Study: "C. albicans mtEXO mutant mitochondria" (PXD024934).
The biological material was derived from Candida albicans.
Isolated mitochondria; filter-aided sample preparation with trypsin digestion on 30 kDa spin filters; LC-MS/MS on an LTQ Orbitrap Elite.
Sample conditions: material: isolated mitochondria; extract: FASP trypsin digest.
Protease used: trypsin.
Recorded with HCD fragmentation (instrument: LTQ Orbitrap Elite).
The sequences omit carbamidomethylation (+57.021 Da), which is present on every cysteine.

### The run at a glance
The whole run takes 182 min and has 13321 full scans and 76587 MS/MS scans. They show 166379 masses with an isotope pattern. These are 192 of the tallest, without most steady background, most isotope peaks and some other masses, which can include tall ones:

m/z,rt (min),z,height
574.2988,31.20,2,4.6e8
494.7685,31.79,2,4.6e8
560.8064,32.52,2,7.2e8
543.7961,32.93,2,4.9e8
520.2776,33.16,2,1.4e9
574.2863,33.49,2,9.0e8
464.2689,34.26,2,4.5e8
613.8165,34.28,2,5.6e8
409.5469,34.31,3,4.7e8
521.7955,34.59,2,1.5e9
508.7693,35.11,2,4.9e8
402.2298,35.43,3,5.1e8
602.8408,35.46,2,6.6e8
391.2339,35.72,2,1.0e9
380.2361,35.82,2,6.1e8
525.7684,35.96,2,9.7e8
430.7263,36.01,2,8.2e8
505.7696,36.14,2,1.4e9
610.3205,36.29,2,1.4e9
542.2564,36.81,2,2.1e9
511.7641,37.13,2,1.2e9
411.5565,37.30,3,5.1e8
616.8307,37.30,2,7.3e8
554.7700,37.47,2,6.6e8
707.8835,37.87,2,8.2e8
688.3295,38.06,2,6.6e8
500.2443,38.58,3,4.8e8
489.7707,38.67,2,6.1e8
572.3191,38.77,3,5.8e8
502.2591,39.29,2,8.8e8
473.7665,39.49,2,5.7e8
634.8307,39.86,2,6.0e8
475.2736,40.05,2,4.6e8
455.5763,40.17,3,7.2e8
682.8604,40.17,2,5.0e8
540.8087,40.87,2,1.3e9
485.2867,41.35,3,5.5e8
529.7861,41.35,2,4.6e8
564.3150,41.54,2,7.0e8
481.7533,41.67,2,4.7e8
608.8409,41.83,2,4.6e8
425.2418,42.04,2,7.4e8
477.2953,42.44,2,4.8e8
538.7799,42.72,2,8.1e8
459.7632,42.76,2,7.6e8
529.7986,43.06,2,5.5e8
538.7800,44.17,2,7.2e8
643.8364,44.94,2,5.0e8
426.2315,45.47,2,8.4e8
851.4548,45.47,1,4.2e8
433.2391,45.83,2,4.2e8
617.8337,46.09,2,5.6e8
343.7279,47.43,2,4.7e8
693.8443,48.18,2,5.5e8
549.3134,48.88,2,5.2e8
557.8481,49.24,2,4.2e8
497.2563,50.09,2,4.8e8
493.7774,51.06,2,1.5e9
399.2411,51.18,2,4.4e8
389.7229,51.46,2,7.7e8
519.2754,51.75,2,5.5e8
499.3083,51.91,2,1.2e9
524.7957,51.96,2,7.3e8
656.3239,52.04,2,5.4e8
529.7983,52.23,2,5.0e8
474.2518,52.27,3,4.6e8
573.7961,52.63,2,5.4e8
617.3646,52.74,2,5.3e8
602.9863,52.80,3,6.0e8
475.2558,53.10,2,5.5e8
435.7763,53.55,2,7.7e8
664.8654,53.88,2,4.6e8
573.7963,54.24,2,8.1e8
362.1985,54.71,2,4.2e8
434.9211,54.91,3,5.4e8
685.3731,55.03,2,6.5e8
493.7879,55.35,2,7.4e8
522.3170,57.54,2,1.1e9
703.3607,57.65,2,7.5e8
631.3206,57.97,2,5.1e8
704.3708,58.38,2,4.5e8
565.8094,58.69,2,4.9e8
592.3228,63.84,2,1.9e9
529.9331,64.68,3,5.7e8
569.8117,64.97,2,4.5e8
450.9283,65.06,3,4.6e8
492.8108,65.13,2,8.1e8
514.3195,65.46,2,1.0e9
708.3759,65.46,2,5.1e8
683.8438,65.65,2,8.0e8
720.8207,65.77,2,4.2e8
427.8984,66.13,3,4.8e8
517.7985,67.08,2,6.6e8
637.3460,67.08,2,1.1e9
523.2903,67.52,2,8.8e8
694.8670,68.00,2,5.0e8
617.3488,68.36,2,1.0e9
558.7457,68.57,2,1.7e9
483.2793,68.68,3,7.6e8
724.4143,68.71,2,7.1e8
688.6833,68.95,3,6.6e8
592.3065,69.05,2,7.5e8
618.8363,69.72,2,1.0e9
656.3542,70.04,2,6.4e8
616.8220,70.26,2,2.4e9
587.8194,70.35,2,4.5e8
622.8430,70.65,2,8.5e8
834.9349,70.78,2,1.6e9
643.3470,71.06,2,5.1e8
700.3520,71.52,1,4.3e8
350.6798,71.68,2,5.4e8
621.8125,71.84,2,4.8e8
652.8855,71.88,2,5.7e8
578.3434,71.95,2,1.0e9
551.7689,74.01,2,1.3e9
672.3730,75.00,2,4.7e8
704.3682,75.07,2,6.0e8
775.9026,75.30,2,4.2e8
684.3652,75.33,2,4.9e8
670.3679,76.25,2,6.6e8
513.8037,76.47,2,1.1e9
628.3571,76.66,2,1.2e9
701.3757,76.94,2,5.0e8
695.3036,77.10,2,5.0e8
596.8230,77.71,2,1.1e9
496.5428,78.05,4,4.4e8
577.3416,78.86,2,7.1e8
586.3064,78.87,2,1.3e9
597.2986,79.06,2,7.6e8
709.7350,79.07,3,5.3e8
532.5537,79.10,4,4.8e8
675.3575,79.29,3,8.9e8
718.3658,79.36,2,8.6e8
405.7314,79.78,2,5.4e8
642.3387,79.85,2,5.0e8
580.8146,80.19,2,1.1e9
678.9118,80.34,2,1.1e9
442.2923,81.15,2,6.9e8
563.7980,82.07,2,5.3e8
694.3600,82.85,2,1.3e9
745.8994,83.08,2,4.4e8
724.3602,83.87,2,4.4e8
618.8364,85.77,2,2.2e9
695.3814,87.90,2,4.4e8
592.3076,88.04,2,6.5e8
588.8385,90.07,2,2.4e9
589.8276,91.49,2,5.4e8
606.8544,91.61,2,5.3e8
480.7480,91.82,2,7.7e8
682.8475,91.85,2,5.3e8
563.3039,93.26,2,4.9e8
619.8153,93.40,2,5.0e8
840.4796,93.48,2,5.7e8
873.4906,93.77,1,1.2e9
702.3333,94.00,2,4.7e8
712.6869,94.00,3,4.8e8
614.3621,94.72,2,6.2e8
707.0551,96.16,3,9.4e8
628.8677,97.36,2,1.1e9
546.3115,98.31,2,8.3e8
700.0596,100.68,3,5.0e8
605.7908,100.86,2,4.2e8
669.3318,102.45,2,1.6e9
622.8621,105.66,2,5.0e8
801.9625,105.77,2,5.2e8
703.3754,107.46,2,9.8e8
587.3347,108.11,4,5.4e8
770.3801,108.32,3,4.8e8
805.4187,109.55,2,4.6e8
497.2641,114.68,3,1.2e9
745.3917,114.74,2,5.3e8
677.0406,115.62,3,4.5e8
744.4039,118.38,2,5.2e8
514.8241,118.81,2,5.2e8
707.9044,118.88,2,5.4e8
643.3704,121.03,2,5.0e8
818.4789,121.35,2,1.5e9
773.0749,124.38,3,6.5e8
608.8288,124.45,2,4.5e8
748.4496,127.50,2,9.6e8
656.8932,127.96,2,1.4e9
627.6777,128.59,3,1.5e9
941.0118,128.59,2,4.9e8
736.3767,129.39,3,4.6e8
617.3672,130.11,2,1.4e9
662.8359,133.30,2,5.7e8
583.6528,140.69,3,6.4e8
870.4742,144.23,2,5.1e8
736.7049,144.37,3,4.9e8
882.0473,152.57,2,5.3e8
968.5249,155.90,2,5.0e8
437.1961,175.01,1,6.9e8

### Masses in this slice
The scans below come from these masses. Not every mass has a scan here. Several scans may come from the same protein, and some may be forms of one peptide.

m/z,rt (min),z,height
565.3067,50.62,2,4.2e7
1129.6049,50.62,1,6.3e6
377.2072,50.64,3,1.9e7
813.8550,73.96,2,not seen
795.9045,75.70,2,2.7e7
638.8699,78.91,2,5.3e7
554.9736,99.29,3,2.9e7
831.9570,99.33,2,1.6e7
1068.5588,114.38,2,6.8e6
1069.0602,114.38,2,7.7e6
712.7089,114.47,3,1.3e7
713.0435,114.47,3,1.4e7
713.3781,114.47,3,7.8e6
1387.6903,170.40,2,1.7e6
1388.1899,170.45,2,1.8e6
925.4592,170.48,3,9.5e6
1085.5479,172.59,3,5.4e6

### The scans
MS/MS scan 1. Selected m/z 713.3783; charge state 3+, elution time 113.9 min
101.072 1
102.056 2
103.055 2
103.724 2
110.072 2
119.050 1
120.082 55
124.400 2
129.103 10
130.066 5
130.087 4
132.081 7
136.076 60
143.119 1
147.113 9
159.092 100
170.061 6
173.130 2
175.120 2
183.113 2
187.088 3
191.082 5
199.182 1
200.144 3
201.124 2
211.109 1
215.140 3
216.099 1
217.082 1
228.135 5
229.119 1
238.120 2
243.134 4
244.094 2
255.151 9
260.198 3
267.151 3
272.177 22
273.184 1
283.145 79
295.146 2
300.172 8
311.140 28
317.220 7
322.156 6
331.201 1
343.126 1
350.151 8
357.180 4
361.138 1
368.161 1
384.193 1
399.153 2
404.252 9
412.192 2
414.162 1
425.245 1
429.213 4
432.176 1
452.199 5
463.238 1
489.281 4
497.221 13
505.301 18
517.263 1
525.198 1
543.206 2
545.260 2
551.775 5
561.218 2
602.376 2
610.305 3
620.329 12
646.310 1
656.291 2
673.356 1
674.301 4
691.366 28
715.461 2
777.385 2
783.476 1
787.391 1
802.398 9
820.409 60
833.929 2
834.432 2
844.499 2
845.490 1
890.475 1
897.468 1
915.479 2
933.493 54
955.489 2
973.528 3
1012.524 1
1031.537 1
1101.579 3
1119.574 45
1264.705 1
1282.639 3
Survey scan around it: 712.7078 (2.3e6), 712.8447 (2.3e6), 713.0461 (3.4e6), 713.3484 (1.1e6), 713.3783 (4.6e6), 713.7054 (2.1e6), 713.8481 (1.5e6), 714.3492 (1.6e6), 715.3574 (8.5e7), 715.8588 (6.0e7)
Call: INEILCEYKEELISAGVR as its M+2 isotope
Conf.: more likely than not, 70%
Assigned peaks: {"y1": 175.120, "y5": 489.281, "y6": 602.376, "y7": 715.461, "y8": 844.499, "y9": 973.528, "y11": 1264.705, "y13^2": 777.385, "y14^2": 833.929, "y15^2": 890.475, "b2": 228.135, "b3": 357.180, "b2-17": 211.109, "a2": 200.144, "Imm-E": 102.056, "Imm-Y": 136.076, "y14^2 iso1": 834.432}

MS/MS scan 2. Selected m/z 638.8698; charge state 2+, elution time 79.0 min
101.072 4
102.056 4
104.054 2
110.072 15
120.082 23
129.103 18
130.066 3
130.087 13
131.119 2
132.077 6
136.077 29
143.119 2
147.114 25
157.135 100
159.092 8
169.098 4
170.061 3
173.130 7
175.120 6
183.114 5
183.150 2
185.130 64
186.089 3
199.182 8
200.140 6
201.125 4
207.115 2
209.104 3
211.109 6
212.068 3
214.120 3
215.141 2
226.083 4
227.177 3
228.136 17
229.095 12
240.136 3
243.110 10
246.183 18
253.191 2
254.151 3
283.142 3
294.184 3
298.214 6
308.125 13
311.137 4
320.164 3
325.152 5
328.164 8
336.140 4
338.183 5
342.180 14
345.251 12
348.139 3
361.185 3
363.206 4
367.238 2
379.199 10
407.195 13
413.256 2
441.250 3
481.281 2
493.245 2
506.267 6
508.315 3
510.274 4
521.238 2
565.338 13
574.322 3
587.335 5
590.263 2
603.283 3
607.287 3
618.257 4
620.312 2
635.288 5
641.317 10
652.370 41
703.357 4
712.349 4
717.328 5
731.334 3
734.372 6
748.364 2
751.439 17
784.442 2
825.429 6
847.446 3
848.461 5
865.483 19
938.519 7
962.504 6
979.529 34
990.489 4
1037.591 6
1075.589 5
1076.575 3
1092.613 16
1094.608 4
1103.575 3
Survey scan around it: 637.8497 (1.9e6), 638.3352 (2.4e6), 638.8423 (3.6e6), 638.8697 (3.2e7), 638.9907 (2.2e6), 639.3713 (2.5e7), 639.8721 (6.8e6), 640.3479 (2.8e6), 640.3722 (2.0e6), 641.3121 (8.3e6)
Call: AIINNVSGYVVK
Conf.: almost certain, 99%
Assigned peaks: {"y1": 147.114, "y2": 246.183, "y3": 345.251, "y4": 508.315, "y5": 565.338, "y6": 652.370, "y7": 751.439, "y8": 865.483, "y9": 979.529, "y10": 1092.613, "b2": 185.130, "b3": 298.214, "y1-18": 129.103, "y1-17": 130.087, "y8-17": 848.461, "y9-17": 962.504, "y10-17": 1075.589, "a2": 157.135, "internal II-28": 199.182, "internal IN-28": 200.140, "internal NV": 214.120, "internal II": 227.177, "internal IN": 228.136, "internal NN": 229.095, "internal SGY": 308.125, "internal GYV": 320.164, "internal NNV": 328.164, "internal INN": 342.180, "internal VSGY": 407.195, "internal INNV": 441.250, "Imm-Y": 136.077}

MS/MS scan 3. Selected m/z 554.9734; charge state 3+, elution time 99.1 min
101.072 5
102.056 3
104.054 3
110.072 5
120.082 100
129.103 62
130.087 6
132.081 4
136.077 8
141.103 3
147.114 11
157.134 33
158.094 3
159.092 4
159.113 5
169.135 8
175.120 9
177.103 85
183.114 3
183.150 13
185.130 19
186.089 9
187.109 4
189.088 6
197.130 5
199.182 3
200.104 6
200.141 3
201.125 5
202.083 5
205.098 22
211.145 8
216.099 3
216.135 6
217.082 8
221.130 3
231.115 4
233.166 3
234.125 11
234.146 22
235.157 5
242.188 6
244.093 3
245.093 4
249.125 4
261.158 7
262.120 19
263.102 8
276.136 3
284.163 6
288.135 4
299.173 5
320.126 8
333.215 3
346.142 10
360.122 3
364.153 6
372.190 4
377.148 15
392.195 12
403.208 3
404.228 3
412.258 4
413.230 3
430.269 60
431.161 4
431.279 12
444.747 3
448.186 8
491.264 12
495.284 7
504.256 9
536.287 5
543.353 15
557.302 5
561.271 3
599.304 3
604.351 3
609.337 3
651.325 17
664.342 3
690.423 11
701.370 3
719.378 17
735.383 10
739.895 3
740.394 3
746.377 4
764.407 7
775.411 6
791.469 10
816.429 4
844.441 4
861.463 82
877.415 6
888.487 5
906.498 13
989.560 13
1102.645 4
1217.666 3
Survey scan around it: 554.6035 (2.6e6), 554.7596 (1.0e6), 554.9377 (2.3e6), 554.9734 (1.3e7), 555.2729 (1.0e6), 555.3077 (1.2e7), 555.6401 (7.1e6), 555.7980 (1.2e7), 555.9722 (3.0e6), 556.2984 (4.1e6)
Call: LANFDIKPIFTNNR
Conf.: almost certain, 99%
Assigned peaks: {"y1": 175.120, "y3": 403.208, "y4": 504.256, "y5": 651.325, "y6": 764.407, "y7": 861.463, "y8": 989.560, "y8^2": 495.284, "y9": 1102.645, "y10": 1217.666, "y10^2": 609.337, "y12^2": 739.895, "y13^2": 775.411, "b2": 185.130, "b3": 299.173, "b5": 561.271, "y1-17": 158.094, "y7-17": 844.441, "a2": 157.134, "internal NFD": 377.148, "internal ANFD": 448.186, "Imm-F": 120.082, "y12^2 iso1": 740.394}
Likely interfering peptide: GFDTFLPVSK, charge 2, m/z 555.80; its peaks: y1 147.114, b2 205.098, y2 234.146, b3 320.126, y3 333.215, y4 430.269, y5 543.353, y6 690.423, y7 791.469, y8 906.498

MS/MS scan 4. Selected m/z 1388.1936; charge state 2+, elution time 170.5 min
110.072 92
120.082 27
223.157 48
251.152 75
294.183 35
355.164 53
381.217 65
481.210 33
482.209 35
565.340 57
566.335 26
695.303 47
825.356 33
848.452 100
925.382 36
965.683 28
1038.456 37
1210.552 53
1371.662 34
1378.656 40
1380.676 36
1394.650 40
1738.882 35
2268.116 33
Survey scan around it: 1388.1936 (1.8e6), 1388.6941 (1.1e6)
Call: HLDDVDETLTAALEQFQPADAISFK as its M+1 isotope
Conf.: highly likely, 90%
Assigned peaks: {"y2": 294.183, "y3": 381.217, "y5": 565.340, "y8": 848.452, "y12": 1380.676, "b2": 251.152, "b4": 481.210, "b6": 695.303, "b8": 925.382, "b9": 1038.456, "b11": 1210.552, "a2": 223.157, "parent-18^2": 1378.656, "internal PADA": 355.164, "Imm-H": 110.072, "Imm-F": 120.082}

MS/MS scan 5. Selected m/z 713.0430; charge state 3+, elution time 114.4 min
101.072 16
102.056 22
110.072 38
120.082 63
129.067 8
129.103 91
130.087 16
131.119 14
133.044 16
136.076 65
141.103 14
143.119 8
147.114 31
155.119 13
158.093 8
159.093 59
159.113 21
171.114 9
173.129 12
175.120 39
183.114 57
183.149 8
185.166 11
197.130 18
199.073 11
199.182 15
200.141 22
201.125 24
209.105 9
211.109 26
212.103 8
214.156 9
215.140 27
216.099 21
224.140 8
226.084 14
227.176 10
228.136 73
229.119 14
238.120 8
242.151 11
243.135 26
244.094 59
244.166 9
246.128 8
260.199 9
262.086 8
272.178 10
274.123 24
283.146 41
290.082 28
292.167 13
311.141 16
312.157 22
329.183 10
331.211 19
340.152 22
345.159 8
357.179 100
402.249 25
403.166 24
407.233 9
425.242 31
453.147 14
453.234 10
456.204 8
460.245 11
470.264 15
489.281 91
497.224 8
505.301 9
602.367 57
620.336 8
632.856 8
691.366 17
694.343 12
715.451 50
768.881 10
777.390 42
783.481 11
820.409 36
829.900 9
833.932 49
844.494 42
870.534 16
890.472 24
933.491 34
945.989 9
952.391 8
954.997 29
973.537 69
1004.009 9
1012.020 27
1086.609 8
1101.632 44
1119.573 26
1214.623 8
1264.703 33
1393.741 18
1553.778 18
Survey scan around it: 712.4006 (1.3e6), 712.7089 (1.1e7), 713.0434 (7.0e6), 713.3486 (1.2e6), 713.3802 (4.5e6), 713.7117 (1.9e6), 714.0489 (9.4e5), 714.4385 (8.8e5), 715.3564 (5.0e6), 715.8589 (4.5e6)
Call: INEILCEYKEELISAGVR as its M+1 isotope
Conf.: almost certain, 99%
Assigned peaks: {"y1": 175.120, "y3": 331.211, "y4": 402.249, "y5": 489.281, "y6": 602.367, "y7": 715.451, "y8": 844.494, "y9": 973.537, "y10": 1101.632, "y11": 1264.703, "y11^2": 632.856, "y12": 1393.741, "y13": 1553.778, "y13^2": 777.390, "y14^2": 833.932, "y15^2": 890.472, "y16^2": 954.997, "y17^2": 1012.020, "b2": 228.136, "b3": 357.179, "b4": 470.264, "y1-17": 158.093, "y13-17^2": 768.881, "y16-18^2": 945.989, "b2-17": 211.109, "b3-17": 340.152, "b4-17": 453.234, "a2": 200.141, "a3": 329.183, "internal AG-28": 101.072, "internal AG": 129.067, "internal IS-28": 173.129, "internal IS-18": 183.114, "internal IL-28": 199.182, "internal IS": 201.125, "internal EI-28": 215.140, "internal SAG": 216.099, "internal NE-18": 226.084, "internal IL": 227.176, "internal EI": 243.135, "internal NE": 244.094, "internal LC-28": 246.128, "internal CE-28": 262.086, "internal LC": 274.123, "internal CE": 290.082, "internal YK": 292.167, "internal LCE": 403.166, "internal CEY": 453.147, "Imm-E": 102.056, "Imm-C(cam)": 133.044, "Imm-Y": 136.076}

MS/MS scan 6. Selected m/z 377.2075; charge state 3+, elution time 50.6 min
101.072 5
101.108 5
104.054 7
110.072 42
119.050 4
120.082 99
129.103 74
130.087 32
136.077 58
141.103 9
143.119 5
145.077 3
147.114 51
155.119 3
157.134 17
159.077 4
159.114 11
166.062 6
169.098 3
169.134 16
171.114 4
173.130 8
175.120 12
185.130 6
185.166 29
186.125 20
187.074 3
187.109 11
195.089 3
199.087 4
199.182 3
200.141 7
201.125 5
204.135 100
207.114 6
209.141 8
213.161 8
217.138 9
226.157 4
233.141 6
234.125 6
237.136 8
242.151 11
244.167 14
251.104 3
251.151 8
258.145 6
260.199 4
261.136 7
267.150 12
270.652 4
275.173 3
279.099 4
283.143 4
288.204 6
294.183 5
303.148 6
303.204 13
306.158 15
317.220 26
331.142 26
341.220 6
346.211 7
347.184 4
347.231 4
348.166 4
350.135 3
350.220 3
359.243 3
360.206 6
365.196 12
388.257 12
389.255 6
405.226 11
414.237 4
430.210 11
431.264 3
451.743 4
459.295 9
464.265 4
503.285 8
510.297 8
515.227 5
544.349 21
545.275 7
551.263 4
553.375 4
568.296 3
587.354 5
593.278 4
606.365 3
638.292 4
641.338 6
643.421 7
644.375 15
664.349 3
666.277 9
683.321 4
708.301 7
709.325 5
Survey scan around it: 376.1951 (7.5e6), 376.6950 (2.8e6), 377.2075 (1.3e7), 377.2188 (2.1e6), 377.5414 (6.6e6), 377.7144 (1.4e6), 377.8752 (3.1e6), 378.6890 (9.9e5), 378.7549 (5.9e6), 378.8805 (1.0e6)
Call: NIHVYDAIGK
Conf.: almost certain, 99%
Assigned peaks: {"y1": 147.114, "y2": 204.135, "y3": 317.220, "y3^2": 159.114, "y4": 388.257, "y5": 503.285, "y8^2": 451.743, "b3": 365.196, "b4": 464.265, "y1-18": 129.103, "y1-17": 130.087, "y2-18": 186.125, "y2-17": 187.109, "b3-18": 347.184, "b3-17": 348.166, "a2": 200.141, "internal AIG": 242.151, "internal YDA": 350.135, "internal IHV": 350.220, "internal HVYD": 515.227, "Imm-K": 101.108, "Imm-H": 110.072, "Imm-Y": 136.077}

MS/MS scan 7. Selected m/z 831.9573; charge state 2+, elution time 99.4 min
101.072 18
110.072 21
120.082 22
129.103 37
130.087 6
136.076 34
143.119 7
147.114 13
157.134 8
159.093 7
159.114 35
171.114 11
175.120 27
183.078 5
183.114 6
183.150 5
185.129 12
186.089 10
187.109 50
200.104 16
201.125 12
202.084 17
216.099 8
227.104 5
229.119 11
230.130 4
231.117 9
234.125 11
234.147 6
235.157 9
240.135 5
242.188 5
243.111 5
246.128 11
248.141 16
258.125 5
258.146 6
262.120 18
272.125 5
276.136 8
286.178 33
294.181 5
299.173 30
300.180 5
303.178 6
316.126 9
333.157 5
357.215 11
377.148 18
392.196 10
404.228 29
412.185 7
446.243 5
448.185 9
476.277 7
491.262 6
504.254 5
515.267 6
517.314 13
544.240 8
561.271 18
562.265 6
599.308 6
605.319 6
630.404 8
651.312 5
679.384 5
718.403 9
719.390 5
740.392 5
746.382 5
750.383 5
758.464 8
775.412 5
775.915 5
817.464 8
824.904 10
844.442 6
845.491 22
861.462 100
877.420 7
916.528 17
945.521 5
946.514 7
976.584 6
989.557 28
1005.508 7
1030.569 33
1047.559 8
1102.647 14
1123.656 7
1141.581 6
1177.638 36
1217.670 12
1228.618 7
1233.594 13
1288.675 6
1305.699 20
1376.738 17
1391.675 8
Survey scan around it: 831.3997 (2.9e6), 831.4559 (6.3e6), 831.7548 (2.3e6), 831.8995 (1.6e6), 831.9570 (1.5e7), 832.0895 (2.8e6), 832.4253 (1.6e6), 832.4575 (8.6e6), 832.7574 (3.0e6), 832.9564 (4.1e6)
The same neutral mass as scan 3, at another charge and at about the same time. Recurring here: that scan's b5, y1, y4, y7, y8, y9, y10 and y13^2.
Call: LANFDIKPIFTNNR
Conf.: almost certain, 99%
Assigned peaks: {"y1": 175.120, "y4": 504.254, "y7": 861.462, "y8": 989.557, "y9": 1102.647, "y10": 1217.670, "y13^2": 775.412, "b2": 185.129, "b3": 299.173, "b4": 446.243, "b5": 561.271, "y7-17": 844.442, "b5-17": 544.240, "a2": 157.134, "internal ANF": 333.157, "internal NFD": 377.148, "internal ANFD": 448.185, "Imm-F": 120.082, "y13^2 iso1": 775.915}
Likely interfering peptide: SVVAQFNASQLITQR, charge 2, m/z 831.46; its peaks: b2 187.109, b3 286.178, y2 303.178, b4 357.215, y3 404.228, y4 517.314, b7 746.382, y7 845.491, y8 916.528, y9 1030.569, y10 1177.638, y11 1305.699, y12 1376.738

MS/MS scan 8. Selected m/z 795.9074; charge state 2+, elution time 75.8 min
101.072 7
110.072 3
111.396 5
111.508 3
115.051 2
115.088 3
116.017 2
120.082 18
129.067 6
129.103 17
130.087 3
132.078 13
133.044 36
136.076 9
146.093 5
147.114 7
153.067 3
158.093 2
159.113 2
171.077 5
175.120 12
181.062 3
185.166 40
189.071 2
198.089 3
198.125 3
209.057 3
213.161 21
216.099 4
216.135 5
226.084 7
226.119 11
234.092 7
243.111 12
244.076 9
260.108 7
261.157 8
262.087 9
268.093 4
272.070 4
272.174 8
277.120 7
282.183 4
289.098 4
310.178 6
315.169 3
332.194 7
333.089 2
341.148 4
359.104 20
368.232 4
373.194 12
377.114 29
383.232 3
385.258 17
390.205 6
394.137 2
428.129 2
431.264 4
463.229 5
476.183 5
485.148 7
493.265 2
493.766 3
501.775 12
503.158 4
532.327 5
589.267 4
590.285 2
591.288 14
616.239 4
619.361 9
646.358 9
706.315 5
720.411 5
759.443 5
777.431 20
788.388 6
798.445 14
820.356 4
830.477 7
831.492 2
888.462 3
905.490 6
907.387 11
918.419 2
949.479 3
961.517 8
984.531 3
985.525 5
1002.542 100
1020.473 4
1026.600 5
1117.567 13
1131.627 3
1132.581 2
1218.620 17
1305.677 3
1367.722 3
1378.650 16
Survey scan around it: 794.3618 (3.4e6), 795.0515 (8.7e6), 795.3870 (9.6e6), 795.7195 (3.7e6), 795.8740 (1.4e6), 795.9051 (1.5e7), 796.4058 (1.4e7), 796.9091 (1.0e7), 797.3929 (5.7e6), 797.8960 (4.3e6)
Call: IVCTDPQGTSFPLR
Conf.: almost certain, 99%
Assigned peaks: {"y1": 175.120, "y3": 385.258, "y4": 532.327, "y5": 619.361, "y6": 720.411, "y7": 777.431, "y8": 905.490, "y9": 1002.542, "y9^2": 501.775, "y10": 1117.567, "y11": 1218.620, "y12": 1378.650, "b2": 213.161, "b3": 373.194, "b5": 589.267, "y1-17": 158.093, "y3-17": 368.232, "y8-17": 888.462, "y9-18": 984.531, "y9-17": 985.525, "y9-17^2": 493.265, "a2": 185.166, "internal PQ-28": 198.125, "internal PQ": 226.119, "internal CT-28": 234.092, "internal CT-18": 244.076, "internal VC": 260.108, "internal CT": 262.087, "internal DPQ": 341.148, "internal CTD-18": 359.104, "internal CTD": 377.114, "internal VCTD": 476.183, "Imm-Q": 101.072, "Imm-F": 120.082, "Imm-C(cam)": 133.044, "y9-17^2 iso1": 493.766}

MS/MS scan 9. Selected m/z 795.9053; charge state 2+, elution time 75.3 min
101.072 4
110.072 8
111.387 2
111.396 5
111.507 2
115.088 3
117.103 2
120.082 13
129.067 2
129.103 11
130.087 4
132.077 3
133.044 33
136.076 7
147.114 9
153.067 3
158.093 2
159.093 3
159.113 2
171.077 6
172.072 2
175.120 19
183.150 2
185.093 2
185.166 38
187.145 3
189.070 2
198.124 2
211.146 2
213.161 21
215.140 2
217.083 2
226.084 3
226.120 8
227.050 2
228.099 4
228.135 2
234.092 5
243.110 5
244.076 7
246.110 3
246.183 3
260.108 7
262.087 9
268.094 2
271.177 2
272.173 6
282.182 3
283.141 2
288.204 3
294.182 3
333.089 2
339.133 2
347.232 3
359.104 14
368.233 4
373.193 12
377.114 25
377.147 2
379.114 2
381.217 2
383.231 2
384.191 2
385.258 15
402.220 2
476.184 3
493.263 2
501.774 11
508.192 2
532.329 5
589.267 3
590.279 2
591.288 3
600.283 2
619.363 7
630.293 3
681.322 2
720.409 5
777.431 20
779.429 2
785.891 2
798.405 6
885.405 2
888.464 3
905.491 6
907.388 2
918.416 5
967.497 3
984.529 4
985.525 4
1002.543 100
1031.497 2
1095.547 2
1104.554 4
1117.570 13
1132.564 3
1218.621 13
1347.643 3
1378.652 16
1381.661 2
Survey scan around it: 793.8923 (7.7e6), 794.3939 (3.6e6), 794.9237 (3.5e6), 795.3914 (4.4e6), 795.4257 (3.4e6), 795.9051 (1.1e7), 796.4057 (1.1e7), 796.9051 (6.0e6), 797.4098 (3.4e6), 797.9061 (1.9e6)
Same precursor as scan 8. Recurring here: that scan's y6, y7, y8, y9, y9^2, y10, y11 and y12.
Call: IVCTDPQGTSFPLR
Conf.: almost certain, 99%
Assigned peaks: {"y1": 175.120, "y2": 288.204, "y3": 385.258, "y4": 532.329, "y5": 619.363, "y6": 720.409, "y7": 777.431, "y8": 905.491, "y9": 1002.543, "y9^2": 501.774, "y10": 1117.570, "y11": 1218.621, "y12": 1378.652, "b2": 213.161, "b3": 373.193, "b5": 589.267, "y1-17": 158.093, "y2-17": 271.177, "y3-17": 368.233, "y8-17": 888.464, "y9-18": 984.529, "y9-17": 985.525, "y9-17^2": 493.263, "y12-17^2": 681.322, "a2": 185.166, "internal PL-28": 183.150, "internal PQ-28": 198.124, "internal PL": 211.146, "internal TD": 217.083, "internal PQ": 226.120, "internal GTS-18": 228.099, "internal CT-28": 234.092, "internal CT-18": 244.076, "internal GTS": 246.110, "internal VC": 260.108, "internal CT": 262.087, "internal PQG": 283.141, "internal CTD-18": 359.104, "internal CTD": 377.114, "internal PQGT": 384.191, "internal VCTD": 476.184, "Imm-Q": 101.072, "Imm-F": 120.082, "Imm-C(cam)": 133.044}

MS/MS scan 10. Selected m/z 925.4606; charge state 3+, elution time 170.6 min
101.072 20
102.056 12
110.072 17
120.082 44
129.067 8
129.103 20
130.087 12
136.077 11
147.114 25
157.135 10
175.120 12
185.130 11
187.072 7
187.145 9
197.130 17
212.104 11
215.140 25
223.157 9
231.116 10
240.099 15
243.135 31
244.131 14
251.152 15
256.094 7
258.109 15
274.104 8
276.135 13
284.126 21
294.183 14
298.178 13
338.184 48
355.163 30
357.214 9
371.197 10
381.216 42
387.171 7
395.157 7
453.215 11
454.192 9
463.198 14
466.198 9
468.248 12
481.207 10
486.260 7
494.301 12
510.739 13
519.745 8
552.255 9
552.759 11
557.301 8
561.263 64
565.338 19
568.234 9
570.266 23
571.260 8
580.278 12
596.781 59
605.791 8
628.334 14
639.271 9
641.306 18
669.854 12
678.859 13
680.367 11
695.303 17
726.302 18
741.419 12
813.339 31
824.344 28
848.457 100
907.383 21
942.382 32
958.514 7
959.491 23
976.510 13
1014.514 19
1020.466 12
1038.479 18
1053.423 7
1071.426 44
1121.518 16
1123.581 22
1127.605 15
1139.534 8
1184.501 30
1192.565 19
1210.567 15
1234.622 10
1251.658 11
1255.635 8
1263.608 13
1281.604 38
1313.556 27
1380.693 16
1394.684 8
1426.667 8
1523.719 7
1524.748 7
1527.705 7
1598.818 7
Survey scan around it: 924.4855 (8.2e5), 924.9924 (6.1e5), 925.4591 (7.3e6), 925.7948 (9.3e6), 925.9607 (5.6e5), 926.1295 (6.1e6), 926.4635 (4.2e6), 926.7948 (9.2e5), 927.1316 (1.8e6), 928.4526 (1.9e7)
Call: HLDDVDETLTAALEQFQPADAISFK
Conf.: almost certain, 99%
Assigned peaks: {"y1": 147.114, "y2": 294.183, "y3": 381.216, "y4": 494.301, "y5": 565.338, "y6": 680.367, "y8": 848.457, "y9": 976.510, "y10": 1123.581, "y12": 1380.693, "b2": 251.152, "b4": 481.207, "b5": 580.278, "b6": 695.303, "b7": 824.344, "b8^2": 463.198, "b9": 1038.479, "b9^2": 519.745, "b10": 1139.534, "b10^2": 570.266, "b11": 1210.567, "b11^2": 605.791, "b12": 1281.604, "b12^2": 641.306, "b13": 1394.684, "b14": 1523.719, "y1-18": 129.103, "y1-17": 130.087, "y9-18": 958.514, "y9-17": 959.491, "y11-17": 1234.622, "b8-18": 907.383, "b8-18^2": 454.192, "b9-18": 1020.466, "b9-18^2": 510.739, "b10-18": 1121.518, "b10-18^2": 561.263, "b11-18": 1192.565, "b11-18^2": 596.781, "a2": 223.157, "a3": 338.184, "a4": 453.215, "internal AL-28": 157.135, "internal AL": 185.130, "internal AD": 187.072, "internal TL-28": 187.145, "internal TL-18": 197.130, "internal TL": 215.140, "internal EQ-18": 240.099, "internal LE": 243.135, "internal TAA": 244.131, "internal EQ": 258.109, "internal QF": 276.135, "internal PAD": 284.126, "internal PADA": 355.163, "internal LTAA": 357.214, "internal LEQ": 371.197, "internal PADAI": 468.248, "Imm-Q": 101.072, "Imm-E": 102.056, "Imm-H": 110.072, "Imm-F": 120.082}

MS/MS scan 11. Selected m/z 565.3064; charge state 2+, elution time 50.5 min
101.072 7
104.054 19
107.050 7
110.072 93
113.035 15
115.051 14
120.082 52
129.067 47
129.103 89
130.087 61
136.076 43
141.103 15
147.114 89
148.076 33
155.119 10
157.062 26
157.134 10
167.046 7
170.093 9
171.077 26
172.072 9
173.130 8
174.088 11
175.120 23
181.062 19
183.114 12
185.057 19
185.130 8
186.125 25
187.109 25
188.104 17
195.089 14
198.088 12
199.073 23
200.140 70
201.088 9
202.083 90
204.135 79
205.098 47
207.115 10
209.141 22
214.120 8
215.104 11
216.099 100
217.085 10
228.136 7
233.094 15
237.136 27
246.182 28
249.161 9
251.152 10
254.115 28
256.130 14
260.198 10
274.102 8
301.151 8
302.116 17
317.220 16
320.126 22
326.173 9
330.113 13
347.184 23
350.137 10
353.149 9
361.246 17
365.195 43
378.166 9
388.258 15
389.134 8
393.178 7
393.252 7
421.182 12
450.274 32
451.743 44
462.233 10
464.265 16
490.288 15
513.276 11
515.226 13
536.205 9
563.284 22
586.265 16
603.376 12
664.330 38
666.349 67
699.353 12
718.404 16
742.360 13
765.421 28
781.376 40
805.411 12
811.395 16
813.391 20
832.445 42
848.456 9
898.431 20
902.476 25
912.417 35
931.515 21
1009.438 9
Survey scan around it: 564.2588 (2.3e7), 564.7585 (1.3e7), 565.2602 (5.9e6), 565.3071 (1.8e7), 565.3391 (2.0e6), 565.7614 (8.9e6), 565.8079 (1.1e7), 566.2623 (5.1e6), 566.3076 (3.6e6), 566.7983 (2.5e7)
Same neutral mass as scan 6, in a different charge state and at about the same time. The peaks in common include that scan's b3, b4, y1, y2, y3, y4 and y8^2.
Call: NIHVYDAIGK
Conf.: almost certain, 99%
Assigned peaks: {"y1": 147.114, "y2": 204.135, "y3": 317.220, "y4": 388.258, "y6": 666.349, "y7": 765.421, "y8": 902.476, "y8^2": 451.743, "b2": 228.136, "b3": 365.195, "b4": 464.265, "b6": 742.360, "b7": 813.391, "y1-18": 129.103, "y1-17": 130.087, "y2-18": 186.125, "y2-17": 187.109, "b3-18": 347.184, "a2": 200.140, "internal YDA": 350.137, "internal VYD": 378.166, "internal HVYD": 515.226, "Imm-H": 110.072, "Imm-Y": 136.076}
Likely interfering peptide: TNMDTDGFVK, charge 2, m/z 564.26; its peaks: b2 216.099, y2 246.182, y3 393.252, y4 450.274, y7 781.376, y8 912.417

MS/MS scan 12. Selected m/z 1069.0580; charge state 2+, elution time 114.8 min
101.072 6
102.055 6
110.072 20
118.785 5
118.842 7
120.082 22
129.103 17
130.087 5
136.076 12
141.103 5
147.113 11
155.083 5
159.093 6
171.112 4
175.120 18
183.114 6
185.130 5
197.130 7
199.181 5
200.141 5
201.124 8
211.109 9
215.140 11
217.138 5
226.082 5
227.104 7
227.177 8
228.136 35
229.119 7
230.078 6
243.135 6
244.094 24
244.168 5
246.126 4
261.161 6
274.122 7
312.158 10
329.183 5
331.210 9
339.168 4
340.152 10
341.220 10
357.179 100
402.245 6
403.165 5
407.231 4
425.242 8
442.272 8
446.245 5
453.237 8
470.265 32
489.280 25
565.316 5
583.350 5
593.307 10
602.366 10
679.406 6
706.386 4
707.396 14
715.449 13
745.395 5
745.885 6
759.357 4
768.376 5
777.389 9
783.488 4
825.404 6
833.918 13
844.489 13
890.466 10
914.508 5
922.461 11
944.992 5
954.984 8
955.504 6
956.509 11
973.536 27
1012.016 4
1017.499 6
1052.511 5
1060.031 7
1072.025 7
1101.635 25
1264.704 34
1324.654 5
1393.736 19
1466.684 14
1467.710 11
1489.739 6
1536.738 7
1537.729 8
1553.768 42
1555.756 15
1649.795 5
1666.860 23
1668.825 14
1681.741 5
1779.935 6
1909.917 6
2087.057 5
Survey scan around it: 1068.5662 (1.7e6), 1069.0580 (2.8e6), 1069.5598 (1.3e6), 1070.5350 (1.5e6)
Call: INEILCEYKEELISAGVR as its M+1 isotope
Conf.: almost certain, 99%
Assigned peaks: {"y1": 175.120, "y3": 331.210, "y4": 402.245, "y5": 489.280, "y6": 602.366, "y7": 715.449, "y8": 844.489, "y9": 973.536, "y10": 1101.635, "y11": 1264.704, "y12": 1393.736, "y13": 1553.768, "y13^2": 777.389, "y14": 1666.860, "y15": 1779.935, "y15^2": 890.466, "y16^2": 954.984, "y17^2": 1012.016, "b2": 228.136, "b3": 357.179, "b4": 470.265, "b5": 583.350, "y9-17": 956.509, "y13-17": 1536.738, "y13-18^2": 768.376, "b2-17": 211.109, "b3-18": 339.168, "b3-17": 340.152, "b4-17": 453.237, "b12-17^2": 759.357, "a2": 200.141, "a3": 329.183, "internal IS-18": 183.114, "internal IL-28": 199.181, "internal IS": 201.124, "internal EI-28": 215.140, "internal NE-18": 226.082, "internal IL": 227.177, "internal EI": 243.135, "internal NE": 244.094, "internal LC": 274.122, "internal LCE": 403.165, "Imm-E": 102.055, "Imm-Y": 136.076, "y13-17 iso1": 1537.729}

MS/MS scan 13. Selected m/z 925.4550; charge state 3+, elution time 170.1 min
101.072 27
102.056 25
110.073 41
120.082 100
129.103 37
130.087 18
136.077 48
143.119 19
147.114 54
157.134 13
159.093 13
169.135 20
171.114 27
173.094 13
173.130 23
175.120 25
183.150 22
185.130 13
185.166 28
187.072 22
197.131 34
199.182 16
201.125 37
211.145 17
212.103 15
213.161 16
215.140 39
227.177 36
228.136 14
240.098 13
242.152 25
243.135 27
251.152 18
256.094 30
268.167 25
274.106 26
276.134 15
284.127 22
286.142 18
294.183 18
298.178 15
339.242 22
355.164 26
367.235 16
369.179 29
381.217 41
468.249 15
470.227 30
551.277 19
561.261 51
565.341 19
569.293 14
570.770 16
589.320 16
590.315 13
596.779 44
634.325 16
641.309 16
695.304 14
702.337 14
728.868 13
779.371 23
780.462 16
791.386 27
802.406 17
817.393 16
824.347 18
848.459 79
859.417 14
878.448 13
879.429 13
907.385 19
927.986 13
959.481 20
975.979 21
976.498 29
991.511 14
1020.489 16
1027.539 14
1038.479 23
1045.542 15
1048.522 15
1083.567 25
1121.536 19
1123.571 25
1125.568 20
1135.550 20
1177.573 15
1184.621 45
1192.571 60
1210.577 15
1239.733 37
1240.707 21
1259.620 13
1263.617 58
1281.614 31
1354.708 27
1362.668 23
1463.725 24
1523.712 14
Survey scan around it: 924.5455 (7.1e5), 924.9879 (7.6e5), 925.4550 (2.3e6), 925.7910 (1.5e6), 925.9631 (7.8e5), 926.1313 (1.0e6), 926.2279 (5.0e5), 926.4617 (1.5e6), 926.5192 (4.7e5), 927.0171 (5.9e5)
Same precursor as scan 10. Recurring here: that scan's b11, b12, b12^2, y1, y2, y3, y5 and y8.
Call: HLDDVDETLTAALEQFQPADAISFK
Conf.: highly likely, 90%
Assigned peaks: {"y1": 147.114, "y2": 294.183, "y3": 381.217, "y5": 565.341, "y8": 848.459, "b2": 251.152, "b6": 695.304, "b7": 824.347, "b9": 1038.479, "b11": 1210.577, "b12": 1281.614, "b12^2": 641.309, "y1-18": 129.103, "y1-17": 130.087, "y9-17": 959.481, "y12-18": 1362.668, "b8-18": 907.385, "b10-18^2": 561.261, "b11-18": 1192.571, "b11-18^2": 596.779, "b15-18^2": 817.393, "internal PAD": 284.127, "internal PADA": 355.164, "internal PADAI": 468.249, "Imm-Q": 101.072, "Imm-E": 102.056, "Imm-H": 110.073, "Imm-F": 120.082}

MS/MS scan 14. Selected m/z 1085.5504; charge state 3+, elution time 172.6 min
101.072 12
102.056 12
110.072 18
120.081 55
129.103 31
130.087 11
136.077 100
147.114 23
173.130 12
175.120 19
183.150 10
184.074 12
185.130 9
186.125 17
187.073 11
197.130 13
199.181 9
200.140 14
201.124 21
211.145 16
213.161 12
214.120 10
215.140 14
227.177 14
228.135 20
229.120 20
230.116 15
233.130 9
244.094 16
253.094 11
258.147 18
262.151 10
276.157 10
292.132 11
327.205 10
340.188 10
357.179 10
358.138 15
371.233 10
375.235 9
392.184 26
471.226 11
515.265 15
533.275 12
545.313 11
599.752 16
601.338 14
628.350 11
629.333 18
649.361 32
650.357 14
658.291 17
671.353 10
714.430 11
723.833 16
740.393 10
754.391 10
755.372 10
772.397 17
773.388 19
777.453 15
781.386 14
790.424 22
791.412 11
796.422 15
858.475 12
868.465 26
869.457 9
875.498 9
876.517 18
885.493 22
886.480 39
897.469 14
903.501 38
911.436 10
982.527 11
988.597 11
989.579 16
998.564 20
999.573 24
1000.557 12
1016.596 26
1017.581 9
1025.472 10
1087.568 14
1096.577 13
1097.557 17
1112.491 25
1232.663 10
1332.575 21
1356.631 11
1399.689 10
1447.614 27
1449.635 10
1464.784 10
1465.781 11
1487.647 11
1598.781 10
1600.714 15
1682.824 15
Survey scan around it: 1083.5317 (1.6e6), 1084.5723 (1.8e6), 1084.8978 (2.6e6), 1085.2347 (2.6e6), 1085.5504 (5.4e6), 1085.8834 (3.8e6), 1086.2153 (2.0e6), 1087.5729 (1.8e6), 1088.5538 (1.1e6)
Call: GETPELLNVLNIVITSIDGYSDENEYLSR as its M+1 isotope
Conf.: highly likely, 85%
Assigned peaks: {"y1": 175.120, "y2": 262.151, "y3": 375.235, "y6": 781.386, "y8": 1025.472, "y9": 1112.491, "y11": 1332.575, "y12": 1447.614, "y28^2": 1598.781, "b2": 187.073, "b7": 740.393, "Imm-E": 102.056, "Imm-Y": 136.077}

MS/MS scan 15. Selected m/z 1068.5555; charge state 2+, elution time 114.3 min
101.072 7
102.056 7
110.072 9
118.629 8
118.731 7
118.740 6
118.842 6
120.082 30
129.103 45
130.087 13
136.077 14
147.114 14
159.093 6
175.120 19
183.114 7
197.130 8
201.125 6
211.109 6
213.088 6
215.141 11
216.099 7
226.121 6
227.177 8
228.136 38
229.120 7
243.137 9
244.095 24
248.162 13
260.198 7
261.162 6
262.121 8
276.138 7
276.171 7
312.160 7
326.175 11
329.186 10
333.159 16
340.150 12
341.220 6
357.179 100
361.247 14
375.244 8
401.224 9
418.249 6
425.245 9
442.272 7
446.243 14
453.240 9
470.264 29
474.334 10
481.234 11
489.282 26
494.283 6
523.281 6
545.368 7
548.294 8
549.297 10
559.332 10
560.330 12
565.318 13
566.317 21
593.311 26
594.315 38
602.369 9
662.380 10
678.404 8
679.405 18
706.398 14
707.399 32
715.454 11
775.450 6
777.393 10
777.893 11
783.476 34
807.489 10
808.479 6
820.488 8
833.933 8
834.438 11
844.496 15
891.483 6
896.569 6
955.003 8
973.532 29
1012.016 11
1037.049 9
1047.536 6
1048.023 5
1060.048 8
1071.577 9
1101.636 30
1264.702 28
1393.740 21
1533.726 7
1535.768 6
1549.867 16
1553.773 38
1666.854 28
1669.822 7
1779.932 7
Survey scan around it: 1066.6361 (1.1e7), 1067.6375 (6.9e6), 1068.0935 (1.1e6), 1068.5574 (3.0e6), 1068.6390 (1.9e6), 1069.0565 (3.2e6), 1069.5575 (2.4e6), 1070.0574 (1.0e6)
Call: INEILCEYKEELISAGVR
Conf.: almost certain, 99%
Assigned peaks: {"y1": 175.120, "y5": 489.282, "y6": 602.369, "y7": 715.454, "y8": 844.496, "y9": 973.532, "y10": 1101.636, "y11": 1264.702, "y12": 1393.740, "y13": 1553.773, "y13^2": 777.393, "y14": 1666.854, "y14^2": 833.933, "y15": 1779.932, "y16^2": 955.003, "y17^2": 1012.016, "b2": 228.136, "b3": 357.179, "b4": 470.264, "y13-18": 1535.768, "b2-17": 211.109, "b3-17": 340.150, "b4-17": 453.240, "b5-17": 566.317, "a3": 329.186, "a4": 442.272, "parent-17^2": 1060.048, "internal IS-18": 183.114, "internal IS": 201.125, "internal EI-28": 215.141, "internal SAG": 216.099, "internal IL": 227.177, "internal EI": 243.137, "internal NE": 244.095, "Imm-E": 102.056, "Imm-Y": 136.077, "y13^2 iso1": 777.893, "y14^2 iso1": 834.438}

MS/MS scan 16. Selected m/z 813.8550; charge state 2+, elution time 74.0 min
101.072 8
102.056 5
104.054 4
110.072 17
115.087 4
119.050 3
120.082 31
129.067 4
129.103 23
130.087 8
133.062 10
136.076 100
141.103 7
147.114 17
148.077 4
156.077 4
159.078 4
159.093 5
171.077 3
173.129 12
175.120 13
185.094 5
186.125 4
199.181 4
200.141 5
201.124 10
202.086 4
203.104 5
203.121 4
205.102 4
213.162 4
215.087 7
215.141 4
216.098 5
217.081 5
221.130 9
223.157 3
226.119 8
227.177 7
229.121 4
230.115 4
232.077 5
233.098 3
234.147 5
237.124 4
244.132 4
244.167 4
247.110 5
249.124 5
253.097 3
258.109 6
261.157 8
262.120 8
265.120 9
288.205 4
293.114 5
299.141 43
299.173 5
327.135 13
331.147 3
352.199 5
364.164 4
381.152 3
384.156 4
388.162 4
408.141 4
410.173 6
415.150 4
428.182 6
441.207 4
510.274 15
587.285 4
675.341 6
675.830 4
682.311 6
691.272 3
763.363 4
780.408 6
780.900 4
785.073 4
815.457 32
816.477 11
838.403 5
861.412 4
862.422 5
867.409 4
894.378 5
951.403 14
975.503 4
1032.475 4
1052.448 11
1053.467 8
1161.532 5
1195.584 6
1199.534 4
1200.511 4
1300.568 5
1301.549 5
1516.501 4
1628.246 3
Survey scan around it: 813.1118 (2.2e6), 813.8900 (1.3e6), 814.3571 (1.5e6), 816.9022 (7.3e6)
Call: YYTFTGPDYEENK
Conf.: almost certain, 99%
Assigned peaks: {"y1": 147.114, "y2": 261.157, "y5": 682.311, "y7": 894.378, "y8": 951.403, "y9": 1052.448, "y10": 1199.534, "y11": 1300.568, "b2": 327.135, "b3": 428.182, "y1-18": 129.103, "y1-17": 130.087, "y2-17": 244.132, "b3-18": 410.173, "a2": 299.141, "internal DYE": 408.141, "Imm-E": 102.056, "Imm-F": 120.082, "Imm-Y": 136.076}

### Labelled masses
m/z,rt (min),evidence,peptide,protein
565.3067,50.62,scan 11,NIHVYDAIGK,ACC1
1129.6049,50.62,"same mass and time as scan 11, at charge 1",NIHVYDAIGK,ACC1
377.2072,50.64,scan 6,NIHVYDAIGK,ACC1
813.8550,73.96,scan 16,YYTFTGPDYEENK,ACC1
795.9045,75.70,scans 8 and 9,IVCTDPQGTSFPLR,ACC1
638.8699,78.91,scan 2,AIINNVSGYVVK,ACC1
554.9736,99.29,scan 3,LANFDIKPIFTNNR,ACC1
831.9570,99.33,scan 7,LANFDIKPIFTNNR,ACC1
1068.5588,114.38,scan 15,INEILCEYKEELISAGVR,ACC1
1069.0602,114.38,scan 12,INEILCEYKEELISAGVR as its M+1 isotope,ACC1
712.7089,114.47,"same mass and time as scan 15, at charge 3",INEILCEYKEELISAGVR,ACC1
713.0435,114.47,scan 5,INEILCEYKEELISAGVR as its M+1 isotope,ACC1
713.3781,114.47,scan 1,INEILCEYKEELISAGVR as its M+2 isotope (uncertain),"ACC1, if the peptide is right"
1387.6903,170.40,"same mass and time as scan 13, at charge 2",HLDDVDETLTAALEQFQPADAISFK,ACC1
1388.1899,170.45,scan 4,HLDDVDETLTAALEQFQPADAISFK as its M+1 isotope,ACC1
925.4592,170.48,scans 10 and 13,HLDDVDETLTAALEQFQPADAISFK,ACC1
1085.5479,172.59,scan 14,GETPELLNVLNIVITSIDGYSDENEYLSR as its M+1 isotope,ACC1

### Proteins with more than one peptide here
- Scans 2, 3, 4, 5, 6, 7, 8, 9, 10, 11, 12, 13, 14, 15 and 16: 8 peptides of Acetyl-CoA carboxylase (ACC1, A0A1D8PRR7). These scans cover residues 1228-1252, 1255-1301, 1317-1329, 1347-1370 and 1469-1494 of its 2271 residues. Scan 1 may belong here too.